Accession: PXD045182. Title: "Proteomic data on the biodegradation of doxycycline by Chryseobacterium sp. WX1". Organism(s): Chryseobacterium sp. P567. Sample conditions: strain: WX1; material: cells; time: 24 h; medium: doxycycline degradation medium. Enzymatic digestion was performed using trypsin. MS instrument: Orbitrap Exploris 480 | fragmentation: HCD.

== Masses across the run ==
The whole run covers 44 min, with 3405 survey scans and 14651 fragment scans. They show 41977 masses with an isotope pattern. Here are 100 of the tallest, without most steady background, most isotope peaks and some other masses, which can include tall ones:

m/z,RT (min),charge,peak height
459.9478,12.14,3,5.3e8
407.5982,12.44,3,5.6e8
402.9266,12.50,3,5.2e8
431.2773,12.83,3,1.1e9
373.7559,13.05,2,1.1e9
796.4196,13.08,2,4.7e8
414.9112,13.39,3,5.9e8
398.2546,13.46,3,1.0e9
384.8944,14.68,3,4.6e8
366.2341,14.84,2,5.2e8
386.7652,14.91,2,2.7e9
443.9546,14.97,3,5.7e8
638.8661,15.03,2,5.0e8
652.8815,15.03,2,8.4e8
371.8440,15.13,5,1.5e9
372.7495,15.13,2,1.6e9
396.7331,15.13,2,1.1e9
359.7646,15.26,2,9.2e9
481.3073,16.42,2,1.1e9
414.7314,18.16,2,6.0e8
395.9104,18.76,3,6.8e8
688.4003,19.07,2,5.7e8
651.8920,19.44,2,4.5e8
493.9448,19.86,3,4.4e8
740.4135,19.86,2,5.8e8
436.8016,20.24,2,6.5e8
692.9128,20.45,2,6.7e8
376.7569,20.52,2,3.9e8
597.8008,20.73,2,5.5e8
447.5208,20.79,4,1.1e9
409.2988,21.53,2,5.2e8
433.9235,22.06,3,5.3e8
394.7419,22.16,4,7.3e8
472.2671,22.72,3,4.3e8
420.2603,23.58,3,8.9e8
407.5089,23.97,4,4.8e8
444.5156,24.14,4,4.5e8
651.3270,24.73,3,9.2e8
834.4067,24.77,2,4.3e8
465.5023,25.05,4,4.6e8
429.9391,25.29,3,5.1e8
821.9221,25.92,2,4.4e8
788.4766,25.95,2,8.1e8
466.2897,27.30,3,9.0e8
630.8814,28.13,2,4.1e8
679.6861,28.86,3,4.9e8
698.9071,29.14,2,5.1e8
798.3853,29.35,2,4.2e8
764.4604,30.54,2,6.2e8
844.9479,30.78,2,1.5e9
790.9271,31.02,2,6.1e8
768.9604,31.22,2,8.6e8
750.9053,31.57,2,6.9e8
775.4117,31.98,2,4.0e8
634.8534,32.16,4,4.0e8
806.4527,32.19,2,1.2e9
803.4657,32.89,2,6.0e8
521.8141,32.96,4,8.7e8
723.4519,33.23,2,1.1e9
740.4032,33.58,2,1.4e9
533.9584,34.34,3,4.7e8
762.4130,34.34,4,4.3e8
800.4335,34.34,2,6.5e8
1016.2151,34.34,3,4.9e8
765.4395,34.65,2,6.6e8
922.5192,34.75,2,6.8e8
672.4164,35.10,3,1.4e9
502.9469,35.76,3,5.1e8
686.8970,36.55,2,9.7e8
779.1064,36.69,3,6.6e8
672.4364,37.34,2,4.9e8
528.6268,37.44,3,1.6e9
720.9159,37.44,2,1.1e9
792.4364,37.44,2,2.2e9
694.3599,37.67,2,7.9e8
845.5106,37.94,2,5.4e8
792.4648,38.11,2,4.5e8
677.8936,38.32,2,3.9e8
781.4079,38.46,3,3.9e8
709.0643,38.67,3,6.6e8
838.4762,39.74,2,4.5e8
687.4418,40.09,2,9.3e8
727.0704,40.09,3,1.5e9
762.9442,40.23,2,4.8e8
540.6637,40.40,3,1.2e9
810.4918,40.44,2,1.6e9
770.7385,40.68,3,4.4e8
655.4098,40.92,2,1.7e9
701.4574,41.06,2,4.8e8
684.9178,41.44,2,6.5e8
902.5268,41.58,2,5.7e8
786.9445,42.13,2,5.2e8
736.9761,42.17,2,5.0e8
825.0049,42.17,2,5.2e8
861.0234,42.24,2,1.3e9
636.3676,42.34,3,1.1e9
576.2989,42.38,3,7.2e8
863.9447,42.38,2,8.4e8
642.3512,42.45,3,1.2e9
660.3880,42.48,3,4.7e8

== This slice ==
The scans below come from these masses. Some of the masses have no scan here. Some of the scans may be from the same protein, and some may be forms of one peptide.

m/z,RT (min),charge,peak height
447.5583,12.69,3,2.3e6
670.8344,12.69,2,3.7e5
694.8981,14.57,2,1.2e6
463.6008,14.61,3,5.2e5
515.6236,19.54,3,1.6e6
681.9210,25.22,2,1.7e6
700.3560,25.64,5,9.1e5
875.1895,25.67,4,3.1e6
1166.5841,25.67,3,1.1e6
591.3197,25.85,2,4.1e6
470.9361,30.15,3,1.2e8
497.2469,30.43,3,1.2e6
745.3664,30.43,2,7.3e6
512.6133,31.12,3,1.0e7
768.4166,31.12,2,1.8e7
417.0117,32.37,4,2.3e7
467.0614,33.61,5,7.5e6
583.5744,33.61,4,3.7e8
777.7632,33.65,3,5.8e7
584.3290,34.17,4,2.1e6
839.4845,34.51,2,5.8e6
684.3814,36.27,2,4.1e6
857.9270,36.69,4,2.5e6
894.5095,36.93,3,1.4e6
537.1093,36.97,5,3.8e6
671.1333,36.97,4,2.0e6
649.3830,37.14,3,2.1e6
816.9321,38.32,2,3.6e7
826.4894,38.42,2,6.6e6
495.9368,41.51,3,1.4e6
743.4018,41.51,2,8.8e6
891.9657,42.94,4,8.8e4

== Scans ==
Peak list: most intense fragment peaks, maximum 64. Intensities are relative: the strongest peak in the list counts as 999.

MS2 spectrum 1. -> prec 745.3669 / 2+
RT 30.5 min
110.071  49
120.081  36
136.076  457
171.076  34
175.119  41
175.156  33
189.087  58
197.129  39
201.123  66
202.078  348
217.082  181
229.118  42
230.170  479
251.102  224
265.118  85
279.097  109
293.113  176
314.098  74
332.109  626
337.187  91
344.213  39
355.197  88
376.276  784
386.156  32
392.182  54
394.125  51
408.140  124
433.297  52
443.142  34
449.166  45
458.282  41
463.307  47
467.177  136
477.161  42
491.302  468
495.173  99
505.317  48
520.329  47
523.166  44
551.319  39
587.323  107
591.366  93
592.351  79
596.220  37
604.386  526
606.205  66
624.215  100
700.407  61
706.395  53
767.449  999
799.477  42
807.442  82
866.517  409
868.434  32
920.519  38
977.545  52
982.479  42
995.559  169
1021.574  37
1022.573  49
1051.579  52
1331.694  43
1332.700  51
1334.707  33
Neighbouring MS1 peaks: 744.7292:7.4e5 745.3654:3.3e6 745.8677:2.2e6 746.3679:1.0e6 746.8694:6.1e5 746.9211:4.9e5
Top candidate: TDDYEVYLDK(tmt) (99%)
Source protein: Alkaline phosphatase family protein (EU348_02420, A0A411DI81, Chryseobacterium indologenes)
Assigned peaks:
136.076	Imm-Y
189.087	a2
201.123	internal EV-CO
217.082	b2
229.118	internal EV
230.170	tag ion
251.102	internal DY-CO
265.118	internal YE-CO
279.097	internal DY
293.113	internal YE
314.098	b3-H2O
332.109	b3
376.276	y1
392.182	internal YEV
394.125	internal DDY
408.140	internal DYE
467.177	a4
477.161	b4-H2O
491.302	y2
495.173	b4
523.166	internal DDYE
596.220	a5
604.386	y3
606.205	b5-H2O
624.215	b5
767.449	y4
866.517	y5
977.545	y6-H2O
995.559	y6

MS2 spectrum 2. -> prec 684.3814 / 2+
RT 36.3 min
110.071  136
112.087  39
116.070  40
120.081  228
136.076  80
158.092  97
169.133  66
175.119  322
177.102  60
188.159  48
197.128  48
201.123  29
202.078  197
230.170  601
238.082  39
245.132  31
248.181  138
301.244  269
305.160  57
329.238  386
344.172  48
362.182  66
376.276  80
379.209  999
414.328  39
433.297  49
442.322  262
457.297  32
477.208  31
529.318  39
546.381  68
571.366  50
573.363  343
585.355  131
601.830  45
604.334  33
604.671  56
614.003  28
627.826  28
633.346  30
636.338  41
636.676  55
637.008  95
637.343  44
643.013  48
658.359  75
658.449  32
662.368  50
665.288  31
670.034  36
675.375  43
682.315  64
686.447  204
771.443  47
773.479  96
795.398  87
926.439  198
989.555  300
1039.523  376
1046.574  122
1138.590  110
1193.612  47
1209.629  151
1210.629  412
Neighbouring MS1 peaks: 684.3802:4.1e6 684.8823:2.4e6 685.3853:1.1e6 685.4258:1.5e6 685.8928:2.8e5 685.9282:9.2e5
Top candidate: (tmt)-VIMISTDGFR (99%)
Source protein: Alkaline phosphatase family protein (EU348_02420, A0A411DI81, Chryseobacterium indologenes)
Assigned peaks:
112.087	Imm-R-NH3
120.081	Imm-F
158.092	y1-NH3
175.119	y1
201.123	internal IS
230.170	tag ion
245.132	internal IM
301.244	a1
305.160	y2-NH3
329.238	b1
362.182	y3-NH3
379.209	y3
414.328	a2
442.322	b2
477.208	y4-NH3
573.363	b3
658.449	a4
665.288	y6-NH3
675.375	parent-H2O²⁺
682.315	y6
686.447	b4
773.479	b5
795.398	y7
926.439	y8
989.555	b7
1039.523	y9
1046.574	b8

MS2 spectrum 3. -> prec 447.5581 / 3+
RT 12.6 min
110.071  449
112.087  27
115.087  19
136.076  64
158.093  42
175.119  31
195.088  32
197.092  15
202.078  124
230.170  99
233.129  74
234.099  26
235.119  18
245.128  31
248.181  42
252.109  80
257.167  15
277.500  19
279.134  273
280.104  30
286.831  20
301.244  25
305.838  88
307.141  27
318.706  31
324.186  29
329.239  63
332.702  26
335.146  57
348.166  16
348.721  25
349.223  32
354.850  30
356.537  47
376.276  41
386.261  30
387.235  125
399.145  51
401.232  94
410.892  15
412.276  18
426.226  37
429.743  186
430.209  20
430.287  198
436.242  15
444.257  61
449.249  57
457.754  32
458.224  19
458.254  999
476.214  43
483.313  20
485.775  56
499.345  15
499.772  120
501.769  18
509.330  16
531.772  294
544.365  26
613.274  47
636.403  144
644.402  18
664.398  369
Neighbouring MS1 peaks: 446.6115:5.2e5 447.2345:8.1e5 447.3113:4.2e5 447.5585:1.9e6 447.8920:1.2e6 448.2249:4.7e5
Top candidate: (tmt)-VTPHHGGM(ox)PY (98%)
Source protein: Dipeptidase (EU348_02590, A0A411DI90, Chryseobacterium indologenes)
Assigned peaks:
110.071	Imm-H
136.076	Imm-Y
195.088	internal HG
230.170	tag ion
235.119	internal PH
252.109	internal HGG
279.134	y2
301.244	a1
329.239	b1
332.702	b4²⁺
399.145	internal HGGM(ox)
401.232	b5²⁺
412.276	b2-H2O
426.226	parent-CH4SO³⁺
429.743	b6²⁺
430.287	b2
449.249	b7-H2O²⁺
458.254	b7²⁺
476.214	y5-CH4SO
499.345	a3
509.330	b3-H2O
531.772	b8²⁺
613.274	y6-CH4SO
636.403	a4
664.398	b4

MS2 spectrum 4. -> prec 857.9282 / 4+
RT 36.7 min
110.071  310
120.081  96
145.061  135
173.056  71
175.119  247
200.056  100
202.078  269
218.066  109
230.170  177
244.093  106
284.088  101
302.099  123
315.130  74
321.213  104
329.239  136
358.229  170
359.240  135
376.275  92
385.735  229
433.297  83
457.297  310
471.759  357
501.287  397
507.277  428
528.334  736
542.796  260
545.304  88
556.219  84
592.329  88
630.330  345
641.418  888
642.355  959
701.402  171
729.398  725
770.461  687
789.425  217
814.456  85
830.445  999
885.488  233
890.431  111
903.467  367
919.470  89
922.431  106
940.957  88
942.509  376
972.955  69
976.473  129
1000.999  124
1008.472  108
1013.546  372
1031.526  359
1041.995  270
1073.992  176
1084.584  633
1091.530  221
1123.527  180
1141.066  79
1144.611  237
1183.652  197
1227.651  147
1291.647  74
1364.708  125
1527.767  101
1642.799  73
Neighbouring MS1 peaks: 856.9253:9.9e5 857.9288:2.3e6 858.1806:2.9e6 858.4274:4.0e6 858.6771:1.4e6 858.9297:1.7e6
Top candidate: (tmt)-QVALEN(deam)GAAVVMATHDYHM(ox)IQNFPGEAIR (99%)
Source protein: Cell division ATP-binding protein FtsE (EU348_01805, A0A411DHX2, Chryseobacterium indologenes)
Assigned peaks:
110.071	Imm-H
120.081	Imm-F
145.061	internal N(deam)G-CO
173.056	internal N(deam)G
175.119	y1
230.170	tag ion
244.093	internal N(deam)GA
284.088	internal EN(deam)G-H2O
302.099	internal EN(deam)G
315.130	internal N(deam)GAA
358.229	b1
359.240	y3
457.297	b2
528.334	b3
545.304	y5
641.418	b4
642.355	y6
770.461	b5
789.425	y7
885.488	b6
890.431	y15-CH4SO²⁺
903.467	y8
919.470	b16²⁺
922.431	y15²⁺
940.957	y16-CH4SO²⁺
942.509	b7
972.955	y16²⁺
976.473	y17-CH4SO²⁺
1000.999	b17²⁺
1008.472	y17²⁺
1013.546	b8
1031.526	y9
1041.995	y18-CH4SO²⁺
1073.992	y18²⁺
1084.584	b9
1091.530	y19-CH4SO²⁺
1123.527	y19²⁺
1144.611	y10
1183.652	b10
1227.651	y11-CH4SO
1291.647	y11
1364.708	y12-CH4SO
1527.767	y13-CH4SO
1642.799	y14-CH4SO

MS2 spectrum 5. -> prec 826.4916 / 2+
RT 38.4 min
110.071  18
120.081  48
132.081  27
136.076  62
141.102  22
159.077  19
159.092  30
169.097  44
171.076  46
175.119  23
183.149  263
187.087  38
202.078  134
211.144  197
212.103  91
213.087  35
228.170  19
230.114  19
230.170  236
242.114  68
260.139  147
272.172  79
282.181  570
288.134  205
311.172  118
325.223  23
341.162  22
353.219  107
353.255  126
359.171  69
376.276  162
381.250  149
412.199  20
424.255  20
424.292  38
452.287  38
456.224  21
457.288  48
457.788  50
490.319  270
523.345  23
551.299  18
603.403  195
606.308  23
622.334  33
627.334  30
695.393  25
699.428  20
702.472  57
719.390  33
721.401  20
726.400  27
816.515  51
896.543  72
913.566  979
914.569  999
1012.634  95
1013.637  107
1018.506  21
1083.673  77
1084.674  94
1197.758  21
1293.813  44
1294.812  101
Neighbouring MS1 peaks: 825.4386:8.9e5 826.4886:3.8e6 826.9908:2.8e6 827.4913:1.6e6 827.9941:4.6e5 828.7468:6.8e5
Top candidate: TWAPIAVPNVINK(tmt) (99%)
Source protein: PASTA domain-containing protein (EU348_14010, A0A411DPF8, Chryseobacterium indologenes)
Assigned peaks:
159.092	Imm-W
230.170	tag ion
260.139	a2
282.181	internal API
288.134	b2
311.172	internal VPN
341.162	b3-H2O
353.219	internal APIA
359.171	b3
376.276	y1
381.250	internal PIAV
424.255	internal PNVI
456.224	b4
457.288	y6²⁺
457.788	y6²⁺ iso1
490.319	y2
551.299	b5-H2O
603.403	y3
622.334	b6-H2O
702.472	y4
721.401	b7-H2O
816.515	y5
896.543	y6-NH3
913.566	y6
914.569	y6 iso1
1012.634	y7
1013.637	y7 iso1
1083.673	y8
1084.674	y8 iso1
1293.813	y10

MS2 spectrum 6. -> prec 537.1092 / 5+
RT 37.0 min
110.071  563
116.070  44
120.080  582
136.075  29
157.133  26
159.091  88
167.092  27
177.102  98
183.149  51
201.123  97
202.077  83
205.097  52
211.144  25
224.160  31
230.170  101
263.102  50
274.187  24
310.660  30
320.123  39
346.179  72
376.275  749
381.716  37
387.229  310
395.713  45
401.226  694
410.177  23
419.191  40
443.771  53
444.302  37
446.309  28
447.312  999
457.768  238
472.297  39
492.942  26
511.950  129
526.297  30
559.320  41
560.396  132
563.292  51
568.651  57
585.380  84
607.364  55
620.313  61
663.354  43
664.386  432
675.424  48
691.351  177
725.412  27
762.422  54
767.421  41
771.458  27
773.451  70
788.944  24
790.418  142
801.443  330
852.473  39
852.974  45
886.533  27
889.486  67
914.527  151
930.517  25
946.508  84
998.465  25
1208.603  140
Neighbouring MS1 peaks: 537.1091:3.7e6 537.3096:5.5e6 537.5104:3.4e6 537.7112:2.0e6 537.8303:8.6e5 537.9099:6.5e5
Top candidate: (tmt)-TLYGHIPLASGHGAVVGFDLAK(tmt) (99%)
Source protein: Cell division ATP-binding protein FtsE (EU348_01805, A0A411DHX2, Chryseobacterium indologenes)
Assigned peaks:
110.071	Imm-H
120.080	Imm-F
136.075	Imm-Y
177.102	internal GF-CO
183.149	internal IP-CO
205.097	internal GF
211.144	internal IP
224.160	y2²⁺
230.170	tag ion
263.102	internal FD
320.123	internal GFD
376.275	y1
401.226	b5²⁺
419.191	internal VGFD
444.302	b2
447.312	y2
457.768	b6²⁺
492.942	b12³⁺
511.950	b13³⁺
560.396	y3
563.292	internal PLASGH
568.651	b15³⁺
607.364	b3
664.386	b4
675.424	y4
767.421	b13²⁺
773.451	a5
801.443	b5
852.473	b15²⁺
852.974	b15²⁺ iso1
886.533	a6
914.527	b6
930.517	b17²⁺

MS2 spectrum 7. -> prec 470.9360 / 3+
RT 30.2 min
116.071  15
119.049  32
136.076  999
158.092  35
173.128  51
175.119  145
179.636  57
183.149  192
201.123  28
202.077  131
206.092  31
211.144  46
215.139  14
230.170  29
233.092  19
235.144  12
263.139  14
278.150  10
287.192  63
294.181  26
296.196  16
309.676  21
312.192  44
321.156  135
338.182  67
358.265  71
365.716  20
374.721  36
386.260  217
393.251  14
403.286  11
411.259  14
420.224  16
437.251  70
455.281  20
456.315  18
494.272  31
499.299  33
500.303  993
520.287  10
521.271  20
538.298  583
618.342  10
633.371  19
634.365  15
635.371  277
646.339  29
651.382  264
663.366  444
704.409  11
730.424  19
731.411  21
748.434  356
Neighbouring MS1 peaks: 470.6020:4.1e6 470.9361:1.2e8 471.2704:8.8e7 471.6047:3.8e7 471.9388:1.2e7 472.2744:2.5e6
Top candidate: (tmt)-GVNYPITVYR (99%)
Source protein: Plasmid pRiA4b Orf3-like domain-containing protein (EU348_04250, A0A411DJ87, Chryseobacterium indologenes)
Assigned peaks:
136.076	Imm-Y
158.092	y1-NH3
173.128	internal TV-CO
175.119	y1
183.149	internal PI-CO
201.123	internal TV
211.144	internal PI
215.139	internal IT
230.170	tag ion
235.144	internal VY-CO
263.139	internal VY
287.192	b1
294.181	internal PIT-H2O
312.192	internal PIT
321.156	y2-NH3
338.182	y2
358.265	a2
365.716	y6-H2O²⁺
374.721	y6²⁺
386.260	b2
411.259	internal PITV
420.224	y3-NH3
437.251	y3
500.303	b3
520.287	y4-H2O
521.271	y4-NH3
538.298	y4
633.371	y5-H2O
635.371	a4
646.339	b4-NH3
651.382	y5
663.366	b4
730.424	y6-H2O
731.411	y6-NH3
748.434	y6

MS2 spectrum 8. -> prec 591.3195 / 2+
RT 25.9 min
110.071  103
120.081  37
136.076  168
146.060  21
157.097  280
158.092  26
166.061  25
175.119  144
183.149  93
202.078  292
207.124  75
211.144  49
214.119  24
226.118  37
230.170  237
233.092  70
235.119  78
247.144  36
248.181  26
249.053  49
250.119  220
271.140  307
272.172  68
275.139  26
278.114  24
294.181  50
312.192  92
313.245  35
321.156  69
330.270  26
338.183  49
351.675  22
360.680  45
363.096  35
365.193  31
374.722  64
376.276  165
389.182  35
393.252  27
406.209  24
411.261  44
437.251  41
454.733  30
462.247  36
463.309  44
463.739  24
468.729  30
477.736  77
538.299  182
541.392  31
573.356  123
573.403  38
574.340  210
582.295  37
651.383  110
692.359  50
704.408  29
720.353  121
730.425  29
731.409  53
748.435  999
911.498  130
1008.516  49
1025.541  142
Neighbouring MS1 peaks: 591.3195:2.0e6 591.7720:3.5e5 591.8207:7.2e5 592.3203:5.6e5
Relative to scan 7, the neutral mass is about 229.16 Da lighter. Shared peaks include that scan's y1, y2, y3, y4, y5, y6 and y6²⁺. Shifted by that mass: scan 7's b2 to 157.097, b3 to 271.140.
Top candidate: GVNYPITVYR (99%)
Source protein: Plasmid pRiA4b Orf3-like domain-containing protein (EU348_04250, A0A411DJ87, Chryseobacterium indologenes)
Assigned peaks:
136.076	Imm-Y
157.097	b2
158.092	y1-NH3
175.119	y1
183.149	internal PI-CO
211.144	internal PI
214.119	internal VN
250.119	internal NY-CO
271.140	b3
278.114	internal NY
294.181	internal PIT-H2O
312.192	internal PIT
321.156	y2-NH3
338.183	y2
374.722	y6²⁺
411.261	internal PITV
437.251	y3
538.299	y4
651.383	y5
730.425	y6-H2O
731.409	y6-NH3
748.435	y6
911.498	y7
1008.516	y8-NH3
1025.541	y8

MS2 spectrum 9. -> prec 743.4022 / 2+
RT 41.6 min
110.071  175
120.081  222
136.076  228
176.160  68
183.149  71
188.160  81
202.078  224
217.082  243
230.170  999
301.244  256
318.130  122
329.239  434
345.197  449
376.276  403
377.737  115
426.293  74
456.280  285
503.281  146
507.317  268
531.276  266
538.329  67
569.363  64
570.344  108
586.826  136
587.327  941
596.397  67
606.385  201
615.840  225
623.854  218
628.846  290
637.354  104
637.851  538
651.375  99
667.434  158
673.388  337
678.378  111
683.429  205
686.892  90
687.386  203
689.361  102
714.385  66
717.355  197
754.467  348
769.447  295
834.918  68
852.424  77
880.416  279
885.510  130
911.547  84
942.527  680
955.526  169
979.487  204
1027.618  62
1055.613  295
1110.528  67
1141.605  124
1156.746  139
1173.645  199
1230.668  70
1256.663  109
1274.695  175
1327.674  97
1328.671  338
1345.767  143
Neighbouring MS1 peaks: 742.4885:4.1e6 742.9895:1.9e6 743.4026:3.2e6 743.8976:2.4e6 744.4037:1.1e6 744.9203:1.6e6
Top candidate: (tmt)-DWWYVMK(tmt) (99%)
Source protein: Magnesium transporter MgtE (mgtE, A0A411DQK1, Chryseobacterium indologenes)
Assigned peaks:
136.076	Imm-Y
230.170	tag ion
345.197	b1
376.276	y1
503.281	a2
507.317	y2
531.276	b2
606.385	y3
689.361	a3
717.355	b3
769.447	y4
852.424	a4
880.416	b4
955.526	y5
979.487	b5
1110.528	b6
1141.605	y6

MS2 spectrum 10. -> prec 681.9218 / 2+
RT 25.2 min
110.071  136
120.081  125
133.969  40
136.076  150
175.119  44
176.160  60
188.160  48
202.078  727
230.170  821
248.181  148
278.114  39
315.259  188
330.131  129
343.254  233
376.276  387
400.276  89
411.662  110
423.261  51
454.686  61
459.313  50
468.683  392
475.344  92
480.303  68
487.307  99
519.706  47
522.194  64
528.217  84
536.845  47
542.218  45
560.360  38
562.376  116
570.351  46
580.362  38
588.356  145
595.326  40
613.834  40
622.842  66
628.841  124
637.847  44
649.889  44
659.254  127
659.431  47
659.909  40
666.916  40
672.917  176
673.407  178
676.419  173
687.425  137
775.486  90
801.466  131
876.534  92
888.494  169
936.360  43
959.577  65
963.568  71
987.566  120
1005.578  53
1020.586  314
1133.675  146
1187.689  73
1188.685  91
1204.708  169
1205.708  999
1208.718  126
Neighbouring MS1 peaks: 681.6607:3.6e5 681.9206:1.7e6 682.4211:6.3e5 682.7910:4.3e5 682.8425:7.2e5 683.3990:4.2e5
Top candidate: (tmt)-LGSTVNSVK(tmt) (99%)
Source protein: Pyruvate decarboxylase (SAMN05421785_11365, A0A1N7QL25, Chryseobacterium gambrini)
Assigned peaks:
230.170	tag ion
315.259	a1
343.254	b1
376.276	y1
400.276	b2
459.313	a3
475.344	y2
487.307	b3
560.360	a4
562.376	y3
588.356	b4
659.431	a5
672.917	parent-H2O²⁺
673.407	parent-NH3²⁺
676.419	y4
687.425	b5
775.486	y5
801.466	b6
876.534	y6
888.494	b7
959.577	a8
963.568	y7
987.566	b8
1020.586	y8

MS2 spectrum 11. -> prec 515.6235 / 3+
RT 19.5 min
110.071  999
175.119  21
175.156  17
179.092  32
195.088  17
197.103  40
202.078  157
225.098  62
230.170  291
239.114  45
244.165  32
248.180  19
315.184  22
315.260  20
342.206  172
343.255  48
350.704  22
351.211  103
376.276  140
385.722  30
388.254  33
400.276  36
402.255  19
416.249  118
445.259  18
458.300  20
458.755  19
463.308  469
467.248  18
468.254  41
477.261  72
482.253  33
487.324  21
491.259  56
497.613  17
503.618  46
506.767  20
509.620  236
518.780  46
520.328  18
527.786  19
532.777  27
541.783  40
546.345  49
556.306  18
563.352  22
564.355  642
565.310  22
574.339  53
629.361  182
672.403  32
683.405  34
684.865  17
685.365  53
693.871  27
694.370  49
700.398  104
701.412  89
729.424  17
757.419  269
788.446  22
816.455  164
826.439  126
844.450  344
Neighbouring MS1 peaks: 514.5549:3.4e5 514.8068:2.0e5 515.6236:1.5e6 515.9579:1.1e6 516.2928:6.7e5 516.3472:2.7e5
Top candidate: (tmt)-WVNAGSHTSK(tmt) (99%)
Source protein: ABC transporter substrate-binding protein (AOB46_01635, A0A0N1KTW9, Chryseobacterium indologenes)
Assigned peaks:
110.071	Imm-H
197.103	internal SH-CO
225.098	internal SH
230.170	tag ion
239.114	internal HT
342.206	y4-H2O²⁺
351.211	y4²⁺
376.276	y1
385.722	y5-H2O²⁺
388.254	a1
416.249	b1
458.755	y7²⁺
463.308	y2
482.253	b7-H2O²⁺
487.324	a2
491.259	b7²⁺
506.767	y8-H2O²⁺
509.620	parent-H2O³⁺
532.777	b8-H2O²⁺
541.783	b8²⁺
546.345	y3-H2O
556.306	y9-H2O²⁺
564.355	y3
565.310	y9²⁺
629.361	b3
672.403	a4
683.405	y4-H2O
700.398	b4
701.412	y4
729.424	a5
757.419	b5
788.446	y5
816.455	a6
826.439	b6-H2O
844.450	b6

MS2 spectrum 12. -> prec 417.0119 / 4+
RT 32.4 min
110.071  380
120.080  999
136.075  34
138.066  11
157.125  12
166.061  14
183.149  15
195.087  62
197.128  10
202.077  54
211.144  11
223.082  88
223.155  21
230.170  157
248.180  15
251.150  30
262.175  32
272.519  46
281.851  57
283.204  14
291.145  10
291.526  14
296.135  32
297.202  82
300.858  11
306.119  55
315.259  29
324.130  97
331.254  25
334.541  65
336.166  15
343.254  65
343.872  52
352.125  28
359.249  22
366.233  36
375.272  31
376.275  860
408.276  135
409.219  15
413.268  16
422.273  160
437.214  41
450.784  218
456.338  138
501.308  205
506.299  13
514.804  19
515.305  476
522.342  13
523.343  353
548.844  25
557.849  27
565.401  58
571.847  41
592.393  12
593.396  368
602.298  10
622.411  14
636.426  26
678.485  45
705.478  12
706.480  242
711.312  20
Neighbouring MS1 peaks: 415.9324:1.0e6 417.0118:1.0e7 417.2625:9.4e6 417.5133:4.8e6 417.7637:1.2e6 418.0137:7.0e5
Top candidate: (tmt)-ILHIHGELFK(tmt) (50%); (tmt)-ILHLHGELFK(tmt) (50%)
I/L variants: identical fragment masses.
Source protein: NAD-dependent protein deacylase (cobB, A0AAD0YXS5, Chryseobacterium indologenes)
Assigned peaks (first sequence):
110.071	Imm-H
120.080	Imm-F
195.087	internal HG
223.155	internal LH-CO
230.170	tag ion
251.150	internal LH
262.175	y2²⁺
281.851	b5³⁺
297.202	b3²⁺
300.858	b6³⁺
306.119	internal HGE-H2O
315.259	a1
324.130	internal HGE
343.254	b1
343.872	b7³⁺
359.249	y1-NH3
376.275	y1
413.268	b5-H2O²⁺
422.273	b5²⁺
437.214	internal IHGE
450.784	b6²⁺
456.338	b2
506.299	b7-H2O²⁺
515.305	b7²⁺
523.343	y2
565.401	a3
571.847	b8²⁺
593.396	b3
636.426	y3
678.485	a4
706.480	b4

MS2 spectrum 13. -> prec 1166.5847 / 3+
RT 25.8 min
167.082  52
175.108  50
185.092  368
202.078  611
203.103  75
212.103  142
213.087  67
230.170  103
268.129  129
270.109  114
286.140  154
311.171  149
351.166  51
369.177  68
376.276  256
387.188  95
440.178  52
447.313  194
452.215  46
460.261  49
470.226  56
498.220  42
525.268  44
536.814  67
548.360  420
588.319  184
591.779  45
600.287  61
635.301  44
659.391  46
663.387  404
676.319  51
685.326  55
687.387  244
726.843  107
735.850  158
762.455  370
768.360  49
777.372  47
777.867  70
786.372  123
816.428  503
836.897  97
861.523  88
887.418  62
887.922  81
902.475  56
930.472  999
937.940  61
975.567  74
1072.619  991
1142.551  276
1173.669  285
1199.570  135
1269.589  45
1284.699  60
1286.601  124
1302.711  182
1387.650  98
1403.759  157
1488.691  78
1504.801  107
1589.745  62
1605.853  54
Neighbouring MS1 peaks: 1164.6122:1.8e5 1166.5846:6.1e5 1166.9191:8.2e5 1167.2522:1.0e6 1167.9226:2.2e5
Top candidate: (tmt)-TEQVENPDGSVTTTTTTTTETPNVVDTAK(tmt) with an M+2 precursor (90%)
Source protein: YtxH domain-containing protein (EU348_19530, A0A411DSD3, Chryseobacterium indologenes)
Assigned peaks:
175.108	internal TT-CO
185.092	internal PD-CO
203.103	internal TT
212.103	internal NP
213.087	internal PD
230.170	tag ion
270.109	internal PDG
311.171	internal PNV
376.276	y1
387.188	internal VDTA
447.313	y2
460.261	b2
525.268	internal PNVVD
536.814	y8²⁺
548.360	y3
588.319	b3
659.391	a4
663.387	y4
687.387	b4
762.455	y5
816.428	b5
861.523	y6
902.475	a6
930.472	b6
975.567	y7
1072.619	y8
1142.551	b8
1173.669	y9
1199.570	b9
1269.589	b10-NH3
1284.699	y10-H2O
1286.601	b10
1302.711	y10
1403.759	y11
1504.801	y12
1605.853	y13

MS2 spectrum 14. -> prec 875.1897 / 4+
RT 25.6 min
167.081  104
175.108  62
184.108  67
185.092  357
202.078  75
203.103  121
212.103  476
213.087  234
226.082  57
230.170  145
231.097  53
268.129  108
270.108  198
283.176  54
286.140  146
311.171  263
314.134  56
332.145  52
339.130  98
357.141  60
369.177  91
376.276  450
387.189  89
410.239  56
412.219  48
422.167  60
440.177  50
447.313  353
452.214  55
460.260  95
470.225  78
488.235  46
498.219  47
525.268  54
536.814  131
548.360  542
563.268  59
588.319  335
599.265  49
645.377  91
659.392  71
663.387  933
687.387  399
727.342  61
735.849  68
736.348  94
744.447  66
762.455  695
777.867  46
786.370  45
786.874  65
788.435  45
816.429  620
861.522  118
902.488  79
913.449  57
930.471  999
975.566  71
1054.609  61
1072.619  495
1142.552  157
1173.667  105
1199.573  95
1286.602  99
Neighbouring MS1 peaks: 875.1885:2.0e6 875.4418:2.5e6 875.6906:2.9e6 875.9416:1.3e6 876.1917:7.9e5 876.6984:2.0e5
Top candidate: (tmt)-TEQVENPDGSVTTTTTTTTETPNVVDTAK(tmt) with an M+2 precursor (90%)
Source protein: YtxH domain-containing protein (EU348_19530, A0A411DSD3, Chryseobacterium indologenes)
Assigned peaks:
175.108	internal TT-CO
184.108	internal NP-CO
185.092	internal PD-CO
203.103	internal TT
212.103	internal NP
213.087	internal PD
230.170	tag ion
231.097	internal TE
270.108	internal PDG
311.171	internal PNV
314.134	internal TTE-H2O
332.145	internal TTE
357.141	internal PDGS
376.276	y1
387.189	internal VDTA
410.239	internal PNVV
412.219	internal TPNV
447.313	y2
460.260	b2
525.268	internal PNVVD
536.814	y8²⁺
548.360	y3
588.319	b3
645.377	y4-H2O
659.392	a4
663.387	y4
687.387	b4
744.447	y5-H2O
762.455	y5
788.435	a5
816.429	b5
861.522	y6
913.449	b6-NH3
930.471	b6
975.566	y7
1054.609	y8-H2O
1072.619	y8
1142.552	b8
1173.667	y9
1199.573	b9
1286.602	b10

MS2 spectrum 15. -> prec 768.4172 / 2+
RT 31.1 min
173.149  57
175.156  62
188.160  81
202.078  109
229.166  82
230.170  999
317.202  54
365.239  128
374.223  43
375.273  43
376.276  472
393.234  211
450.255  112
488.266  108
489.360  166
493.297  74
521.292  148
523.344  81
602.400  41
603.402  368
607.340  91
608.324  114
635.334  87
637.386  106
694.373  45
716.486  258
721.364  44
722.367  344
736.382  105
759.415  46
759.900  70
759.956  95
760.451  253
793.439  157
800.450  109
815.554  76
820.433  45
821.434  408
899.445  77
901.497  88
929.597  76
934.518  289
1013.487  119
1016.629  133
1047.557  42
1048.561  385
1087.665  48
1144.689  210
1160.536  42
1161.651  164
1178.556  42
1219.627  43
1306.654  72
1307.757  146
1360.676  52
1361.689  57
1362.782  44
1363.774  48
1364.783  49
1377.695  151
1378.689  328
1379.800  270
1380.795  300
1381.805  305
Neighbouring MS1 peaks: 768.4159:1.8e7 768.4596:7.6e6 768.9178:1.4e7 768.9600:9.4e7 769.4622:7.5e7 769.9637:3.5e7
Top candidate: (tmt)-SGNFTYNFK(tmt) (99%)
Source protein: ABC transporter substrate-binding protein (AOB46_01635, A0A0N1KTW9, Chryseobacterium indologenes)
Assigned peaks:
230.170	tag ion
317.202	b1
374.223	b2
376.276	y1
488.266	b3
523.344	y2
607.340	a4
635.334	b4
637.386	y3
736.382	b5
759.415	parent-H2O²⁺
759.900	parent-NH3²⁺
800.450	y4
899.445	b6
901.497	y5
1013.487	b7
1048.561	y6
1219.627	y8
Apparently also in the isolation window: (tmt)-YGASNVINIK(tmt), 2+, precursor 768.96. Ions: b2 450.255, y2 489.360, b3 521.292, y3 603.402, b4 608.324, y4 716.486, b5 722.367, y5 815.554, b6 821.434, y6 929.597, b7 934.518, y7 1016.629, y8 1087.665, y9 1144.689, b9 1161.651

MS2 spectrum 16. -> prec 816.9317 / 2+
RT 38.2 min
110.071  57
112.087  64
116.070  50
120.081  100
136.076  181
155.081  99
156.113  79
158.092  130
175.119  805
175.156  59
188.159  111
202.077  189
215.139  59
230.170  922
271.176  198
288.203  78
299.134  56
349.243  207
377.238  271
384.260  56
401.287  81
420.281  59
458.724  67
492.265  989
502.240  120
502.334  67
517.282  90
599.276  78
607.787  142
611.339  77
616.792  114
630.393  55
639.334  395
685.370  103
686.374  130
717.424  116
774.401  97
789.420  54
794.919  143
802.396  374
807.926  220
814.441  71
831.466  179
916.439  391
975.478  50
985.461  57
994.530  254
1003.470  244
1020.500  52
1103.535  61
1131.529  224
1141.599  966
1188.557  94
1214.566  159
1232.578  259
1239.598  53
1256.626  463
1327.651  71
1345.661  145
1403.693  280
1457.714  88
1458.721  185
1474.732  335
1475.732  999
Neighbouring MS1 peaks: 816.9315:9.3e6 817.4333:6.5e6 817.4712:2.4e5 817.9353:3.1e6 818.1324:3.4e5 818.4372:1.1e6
Top candidate: (tmt)-FDFYNSQTLLR (99%)
Source protein: Alkaline phosphatase family protein (EU348_02420, A0A411DI81, Chryseobacterium indologenes)
Assigned peaks:
112.087	Imm-R-NH3
120.081	Imm-F
136.076	Imm-Y
158.092	y1-NH3
175.119	y1
215.139	internal TL
230.170	tag ion
271.176	y2-NH3
288.203	y2
349.243	a1
377.238	b1
384.260	y3-NH3
401.287	y3
492.265	b2
502.334	y4
611.339	a3
630.393	y5
639.334	b3
717.424	y6
774.401	a4
802.396	b4
807.926	parent-H2O²⁺
814.441	y7-NH3
831.466	y7
916.439	b5
975.478	a6
985.461	b6-H2O
994.530	y8
1003.470	b6
1103.535	a7
1131.529	b7
1141.599	y9
1214.566	b8-H2O
1232.578	b8
1239.598	y10-NH3
1256.626	y10
1327.651	b9-H2O
1345.661	b9

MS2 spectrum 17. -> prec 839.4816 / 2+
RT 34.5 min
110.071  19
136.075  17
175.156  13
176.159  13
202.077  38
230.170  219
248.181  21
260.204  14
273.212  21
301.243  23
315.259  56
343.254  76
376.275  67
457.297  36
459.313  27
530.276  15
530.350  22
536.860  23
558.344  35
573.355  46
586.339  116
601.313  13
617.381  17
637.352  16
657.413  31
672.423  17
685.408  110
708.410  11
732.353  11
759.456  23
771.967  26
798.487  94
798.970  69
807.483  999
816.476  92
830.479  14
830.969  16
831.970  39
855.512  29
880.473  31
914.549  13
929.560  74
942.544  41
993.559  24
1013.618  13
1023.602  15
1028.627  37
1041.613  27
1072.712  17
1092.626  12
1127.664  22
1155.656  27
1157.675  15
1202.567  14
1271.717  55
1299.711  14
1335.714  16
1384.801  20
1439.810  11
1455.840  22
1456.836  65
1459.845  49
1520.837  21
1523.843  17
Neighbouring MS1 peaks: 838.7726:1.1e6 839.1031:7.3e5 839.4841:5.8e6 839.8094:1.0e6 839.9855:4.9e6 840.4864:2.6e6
Top candidate: (tmt)-INEVLGSVNM(ox)K(tmt) (99%)
Source protein: Cell division ATP-binding protein FtsE (EU348_01805, A0A411DHX2, Chryseobacterium indologenes)
Assigned peaks:
230.170	tag ion
315.259	a1
343.254	b1
376.275	y1
457.297	b2
459.313	y2-CH4SO
558.344	a3
573.355	y3-CH4SO
586.339	b3
637.352	y3
657.413	a4
672.423	y4-CH4SO
685.408	b4
759.456	y5-CH4SO
798.487	b5
807.483	parent-CH4SO²⁺
816.476	y6-CH4SO
830.479	parent-H2O²⁺
830.969	parent-NH3²⁺
855.512	b6
880.473	y6
914.549	a7
929.560	y7-CH4SO
942.544	b7
993.559	y7
1013.618	a8
1023.602	b8-H2O
1028.627	y8-CH4SO
1041.613	b8
1092.626	y8
1127.664	a9
1155.656	b9
1157.675	y9-CH4SO
1271.717	y10-CH4SO
1335.714	y10

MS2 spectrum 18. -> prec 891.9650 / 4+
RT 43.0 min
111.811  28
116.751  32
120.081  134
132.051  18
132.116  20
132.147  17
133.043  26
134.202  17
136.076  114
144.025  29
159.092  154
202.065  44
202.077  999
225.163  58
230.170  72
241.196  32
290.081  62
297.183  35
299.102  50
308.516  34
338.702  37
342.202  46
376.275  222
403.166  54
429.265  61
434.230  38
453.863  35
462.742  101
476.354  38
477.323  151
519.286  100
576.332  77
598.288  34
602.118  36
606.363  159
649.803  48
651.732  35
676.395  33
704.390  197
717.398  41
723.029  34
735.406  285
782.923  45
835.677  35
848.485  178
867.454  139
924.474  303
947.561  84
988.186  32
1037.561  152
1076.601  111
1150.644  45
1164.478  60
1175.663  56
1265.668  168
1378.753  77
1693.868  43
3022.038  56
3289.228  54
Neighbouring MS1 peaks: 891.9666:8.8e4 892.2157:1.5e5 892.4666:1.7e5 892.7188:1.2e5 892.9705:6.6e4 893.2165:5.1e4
Top candidate: (tmt)-AQFQYGLLDLWEFFC(cam)ELVEVIEETK(tmt) (99%)
Source protein: Plasmid pRiA4b Orf3-like domain-containing protein (EU348_04250, A0A411DJ87, Chryseobacterium indologenes)
Assigned peaks:
120.081	Imm-F
133.043	Imm-C(cam)
136.076	Imm-Y
159.092	Imm-W
230.170	tag ion
290.081	internal C(cam)E
342.202	internal LLD
376.275	y1
403.166	internal C(cam)EL
429.265	b2
477.323	y2
576.332	b3
606.363	y3
676.395	a4
704.390	b4
717.398	y4-H2O
735.406	y4
848.485	y5
867.454	b5
924.474	b6
947.561	y6
1037.561	b7
1076.601	y7
1150.644	b8
1175.663	y8
1265.668	b9
1378.753	b10
1693.868	b12

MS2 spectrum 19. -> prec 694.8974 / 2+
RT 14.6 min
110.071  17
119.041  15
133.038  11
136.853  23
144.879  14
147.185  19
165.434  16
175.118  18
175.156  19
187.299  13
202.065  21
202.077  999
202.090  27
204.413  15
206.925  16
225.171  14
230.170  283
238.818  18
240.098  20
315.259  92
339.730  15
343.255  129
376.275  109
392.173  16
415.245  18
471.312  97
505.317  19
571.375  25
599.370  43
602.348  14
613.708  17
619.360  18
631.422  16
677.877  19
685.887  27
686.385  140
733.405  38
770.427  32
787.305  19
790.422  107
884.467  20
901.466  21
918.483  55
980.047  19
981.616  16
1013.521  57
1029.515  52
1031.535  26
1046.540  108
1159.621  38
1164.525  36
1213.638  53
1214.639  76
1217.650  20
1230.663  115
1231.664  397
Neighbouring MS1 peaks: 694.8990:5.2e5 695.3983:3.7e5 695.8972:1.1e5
Top candidate: (tmt)-IQQGNNEK(tmt) (99%)
Source protein: TonB-dependent receptor (EU348_10060, A0A411DMJ7, Chryseobacterium indologenes)
Assigned peaks:
230.170	tag ion
315.259	a1
343.255	b1
376.275	y1
471.312	b2
505.317	y2
571.375	a3
599.370	b3
619.360	y3
685.887	parent-H2O²⁺
686.385	parent-NH3²⁺
733.405	y4
770.427	b5
790.422	y5
918.483	y6
1013.521	b7
1029.515	y7-NH3
1046.540	y7

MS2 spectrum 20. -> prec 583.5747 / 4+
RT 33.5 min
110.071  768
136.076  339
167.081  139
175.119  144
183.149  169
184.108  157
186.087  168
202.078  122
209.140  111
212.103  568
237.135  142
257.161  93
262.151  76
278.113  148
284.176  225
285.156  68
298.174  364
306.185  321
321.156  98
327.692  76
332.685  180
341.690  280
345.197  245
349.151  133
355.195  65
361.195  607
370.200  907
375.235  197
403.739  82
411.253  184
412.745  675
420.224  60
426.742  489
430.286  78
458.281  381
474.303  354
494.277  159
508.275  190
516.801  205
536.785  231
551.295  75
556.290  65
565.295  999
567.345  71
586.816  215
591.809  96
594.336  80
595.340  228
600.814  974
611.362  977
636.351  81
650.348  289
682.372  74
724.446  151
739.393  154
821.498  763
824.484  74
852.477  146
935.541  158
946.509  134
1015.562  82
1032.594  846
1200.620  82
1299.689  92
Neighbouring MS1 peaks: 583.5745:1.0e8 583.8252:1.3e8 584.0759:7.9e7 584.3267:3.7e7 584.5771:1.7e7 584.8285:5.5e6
Top candidate: (tmt)-DLHSGLYGGAVPNPIHVLSR (99%)
Source protein: Dipeptidase (EU348_02590, A0A411DI90, Chryseobacterium indologenes)
Assigned peaks:
110.071	Imm-H
136.076	Imm-Y
175.119	y1
184.108	internal PN-CO
186.087	internal GGA
209.140	internal HV-CO
212.103	internal PN
237.135	internal HV
262.151	y2
278.113	internal YGG
285.156	internal GGAV
298.174	b3²⁺
306.185	y5²⁺
332.685	b4-H2O²⁺
341.690	b4²⁺
345.197	b1
349.151	internal YGGA
361.195	b5-H2O²⁺
370.200	b5²⁺
375.235	y3
411.253	y7²⁺
426.742	b6²⁺
430.286	a2
458.281	b2
474.303	y4
508.275	b7²⁺
516.801	y9²⁺
536.785	b8²⁺
556.290	b9-H2O²⁺
565.295	b9²⁺
567.345	a3
591.809	b10-H2O²⁺
594.336	y5-NH3
595.340	b3
600.814	b10²⁺
611.362	y5
650.348	b11²⁺
682.372	b4
724.446	y6
739.393	b5
821.498	y7
824.484	a6
852.477	b6
935.541	y8
1015.562	y9-NH3
1032.594	y9
1200.620	b10
1299.689	b11

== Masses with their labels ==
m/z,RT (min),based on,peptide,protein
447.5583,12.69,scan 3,(tmt)-VTPHHGGM(ox)PY,Dipeptidase (A0A411DI90)
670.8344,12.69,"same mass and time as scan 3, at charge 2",(tmt)-VTPHHGGM(ox)PY,Dipeptidase (A0A411DI90)
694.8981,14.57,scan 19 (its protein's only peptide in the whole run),(tmt)-IQQGNNEK(tmt),TonB-dependent receptor (A0A411DMJ7) (rests on one peptide)
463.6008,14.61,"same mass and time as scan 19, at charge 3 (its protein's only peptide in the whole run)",(tmt)-IQQGNNEK(tmt),TonB-dependent receptor (A0A411DMJ7) (rests on one peptide)
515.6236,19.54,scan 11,(tmt)-WVNAGSHTSK(tmt),ABC transporter substrate-binding protein (A0A0N1KTW9)
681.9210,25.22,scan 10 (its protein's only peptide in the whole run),(tmt)-LGSTVNSVK(tmt),Pyruvate decarboxylase (A0A1N7QL25) (rests on one peptide)
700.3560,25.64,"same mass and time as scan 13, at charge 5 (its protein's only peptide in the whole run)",(tmt)-TEQVENPDGSVTTTTTTTTETPNVVDTAK(tmt) with an M+2 precursor,YtxH domain-containing protein (A0A411DSD3) (rests on one peptide)
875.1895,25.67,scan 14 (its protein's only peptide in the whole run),(tmt)-TEQVENPDGSVTTTTTTTTETPNVVDTAK(tmt) with an M+2 precursor,YtxH domain-containing protein (A0A411DSD3) (rests on one peptide)
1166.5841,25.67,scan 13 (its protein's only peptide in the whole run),(tmt)-TEQVENPDGSVTTTTTTTTETPNVVDTAK(tmt) with an M+2 precursor,YtxH domain-containing protein (A0A411DSD3) (rests on one peptide)
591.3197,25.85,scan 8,GVNYPITVYR,Plasmid pRiA4b Orf3-like domain-containing protein (A0A411DJ87)
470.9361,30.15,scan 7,(tmt)-GVNYPITVYR,Plasmid pRiA4b Orf3-like domain-containing protein (A0A411DJ87)
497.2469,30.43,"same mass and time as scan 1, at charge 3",TDDYEVYLDK(tmt),Alkaline phosphatase family protein (A0A411DI81)
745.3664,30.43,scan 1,TDDYEVYLDK(tmt),Alkaline phosphatase family protein (A0A411DI81)
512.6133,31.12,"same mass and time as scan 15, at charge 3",(tmt)-SGNFTYNFK(tmt),ABC transporter substrate-binding protein (A0A0N1KTW9)
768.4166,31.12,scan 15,(tmt)-SGNFTYNFK(tmt),ABC transporter substrate-binding protein (A0A0N1KTW9)
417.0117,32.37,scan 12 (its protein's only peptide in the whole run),(tmt)-ILHIHGELFK(tmt) (I or L uncertain),cobB (rests on one peptide)
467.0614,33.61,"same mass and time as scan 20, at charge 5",(tmt)-DLHSGLYGGAVPNPIHVLSR,Dipeptidase (A0A411DI90)
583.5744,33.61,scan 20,(tmt)-DLHSGLYGGAVPNPIHVLSR,Dipeptidase (A0A411DI90)
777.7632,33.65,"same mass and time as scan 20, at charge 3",(tmt)-DLHSGLYGGAVPNPIHVLSR,Dipeptidase (A0A411DI90)
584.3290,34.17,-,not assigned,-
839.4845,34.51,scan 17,(tmt)-INEVLGSVNM(ox)K(tmt),Cell division ATP-binding protein FtsE (A0A411DHX2)
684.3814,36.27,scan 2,(tmt)-VIMISTDGFR,Alkaline phosphatase family protein (A0A411DI81)
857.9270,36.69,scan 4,(tmt)-QVALEN(deam)GAAVVMATHDYHM(ox)IQNFPGEAIR,Cell division ATP-binding protein FtsE (A0A411DHX2)
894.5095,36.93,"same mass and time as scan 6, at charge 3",(tmt)-TLYGHIPLASGHGAVVGFDLAK(tmt),Cell division ATP-binding protein FtsE (A0A411DHX2)
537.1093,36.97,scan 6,(tmt)-TLYGHIPLASGHGAVVGFDLAK(tmt),Cell division ATP-binding protein FtsE (A0A411DHX2)
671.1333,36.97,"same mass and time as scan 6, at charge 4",(tmt)-TLYGHIPLASGHGAVVGFDLAK(tmt),Cell division ATP-binding protein FtsE (A0A411DHX2)
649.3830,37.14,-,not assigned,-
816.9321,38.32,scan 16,(tmt)-FDFYNSQTLLR,Alkaline phosphatase family protein (A0A411DI81)
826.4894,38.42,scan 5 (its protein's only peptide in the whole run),TWAPIAVPNVINK(tmt),PASTA domain-containing protein (A0A411DPF8) (rests on one peptide)
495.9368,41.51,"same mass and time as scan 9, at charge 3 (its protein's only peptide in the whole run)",(tmt)-DWWYVMK(tmt),mgtE (rests on one peptide)
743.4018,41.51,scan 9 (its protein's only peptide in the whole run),(tmt)-DWWYVMK(tmt),mgtE (rests on one peptide)
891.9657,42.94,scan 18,(tmt)-AQFQYGLLDLWEFFC(cam)ELVEVIEETK(tmt),Plasmid pRiA4b Orf3-like domain-containing protein (A0A411DJ87)

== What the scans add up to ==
- Scans 1, 2 and 16: 3 peptides of Alkaline phosphatase family protein (EU348_02420, A0A411DI81, Chryseobacterium indologenes). These scans cover residues 45-54, 278-288 and 309-318 of its 427 residues.
- Scans 3 and 20: 2 peptides of Dipeptidase (EU348_02590, A0A411DI90, Chryseobacterium indologenes). These scans cover residues 216-235 and 363-372 of its 459 residues.
- Scans 4, 6 and 17: 3 peptides of Cell division ATP-binding protein FtsE (EU348_01805, A0A411DHX2, Chryseobacterium indologenes). These scans cover residues 56-77, 128-138 and 192-220 of its 236 residues.
- Scans 7, 8 and 18: 2 peptides of Plasmid pRiA4b Orf3-like domain-containing protein (EU348_04250, A0A411DJ87, Chryseobacterium indologenes). These scans cover residues 91-125 of its 199 residues.
- Scans 11 and 15: 2 peptides of ABC transporter substrate-binding protein (AOB46_01635, A0A0N1KTW9, Chryseobacterium indologenes). These scans cover residues 48-56 and 268-277 of its 348 residues.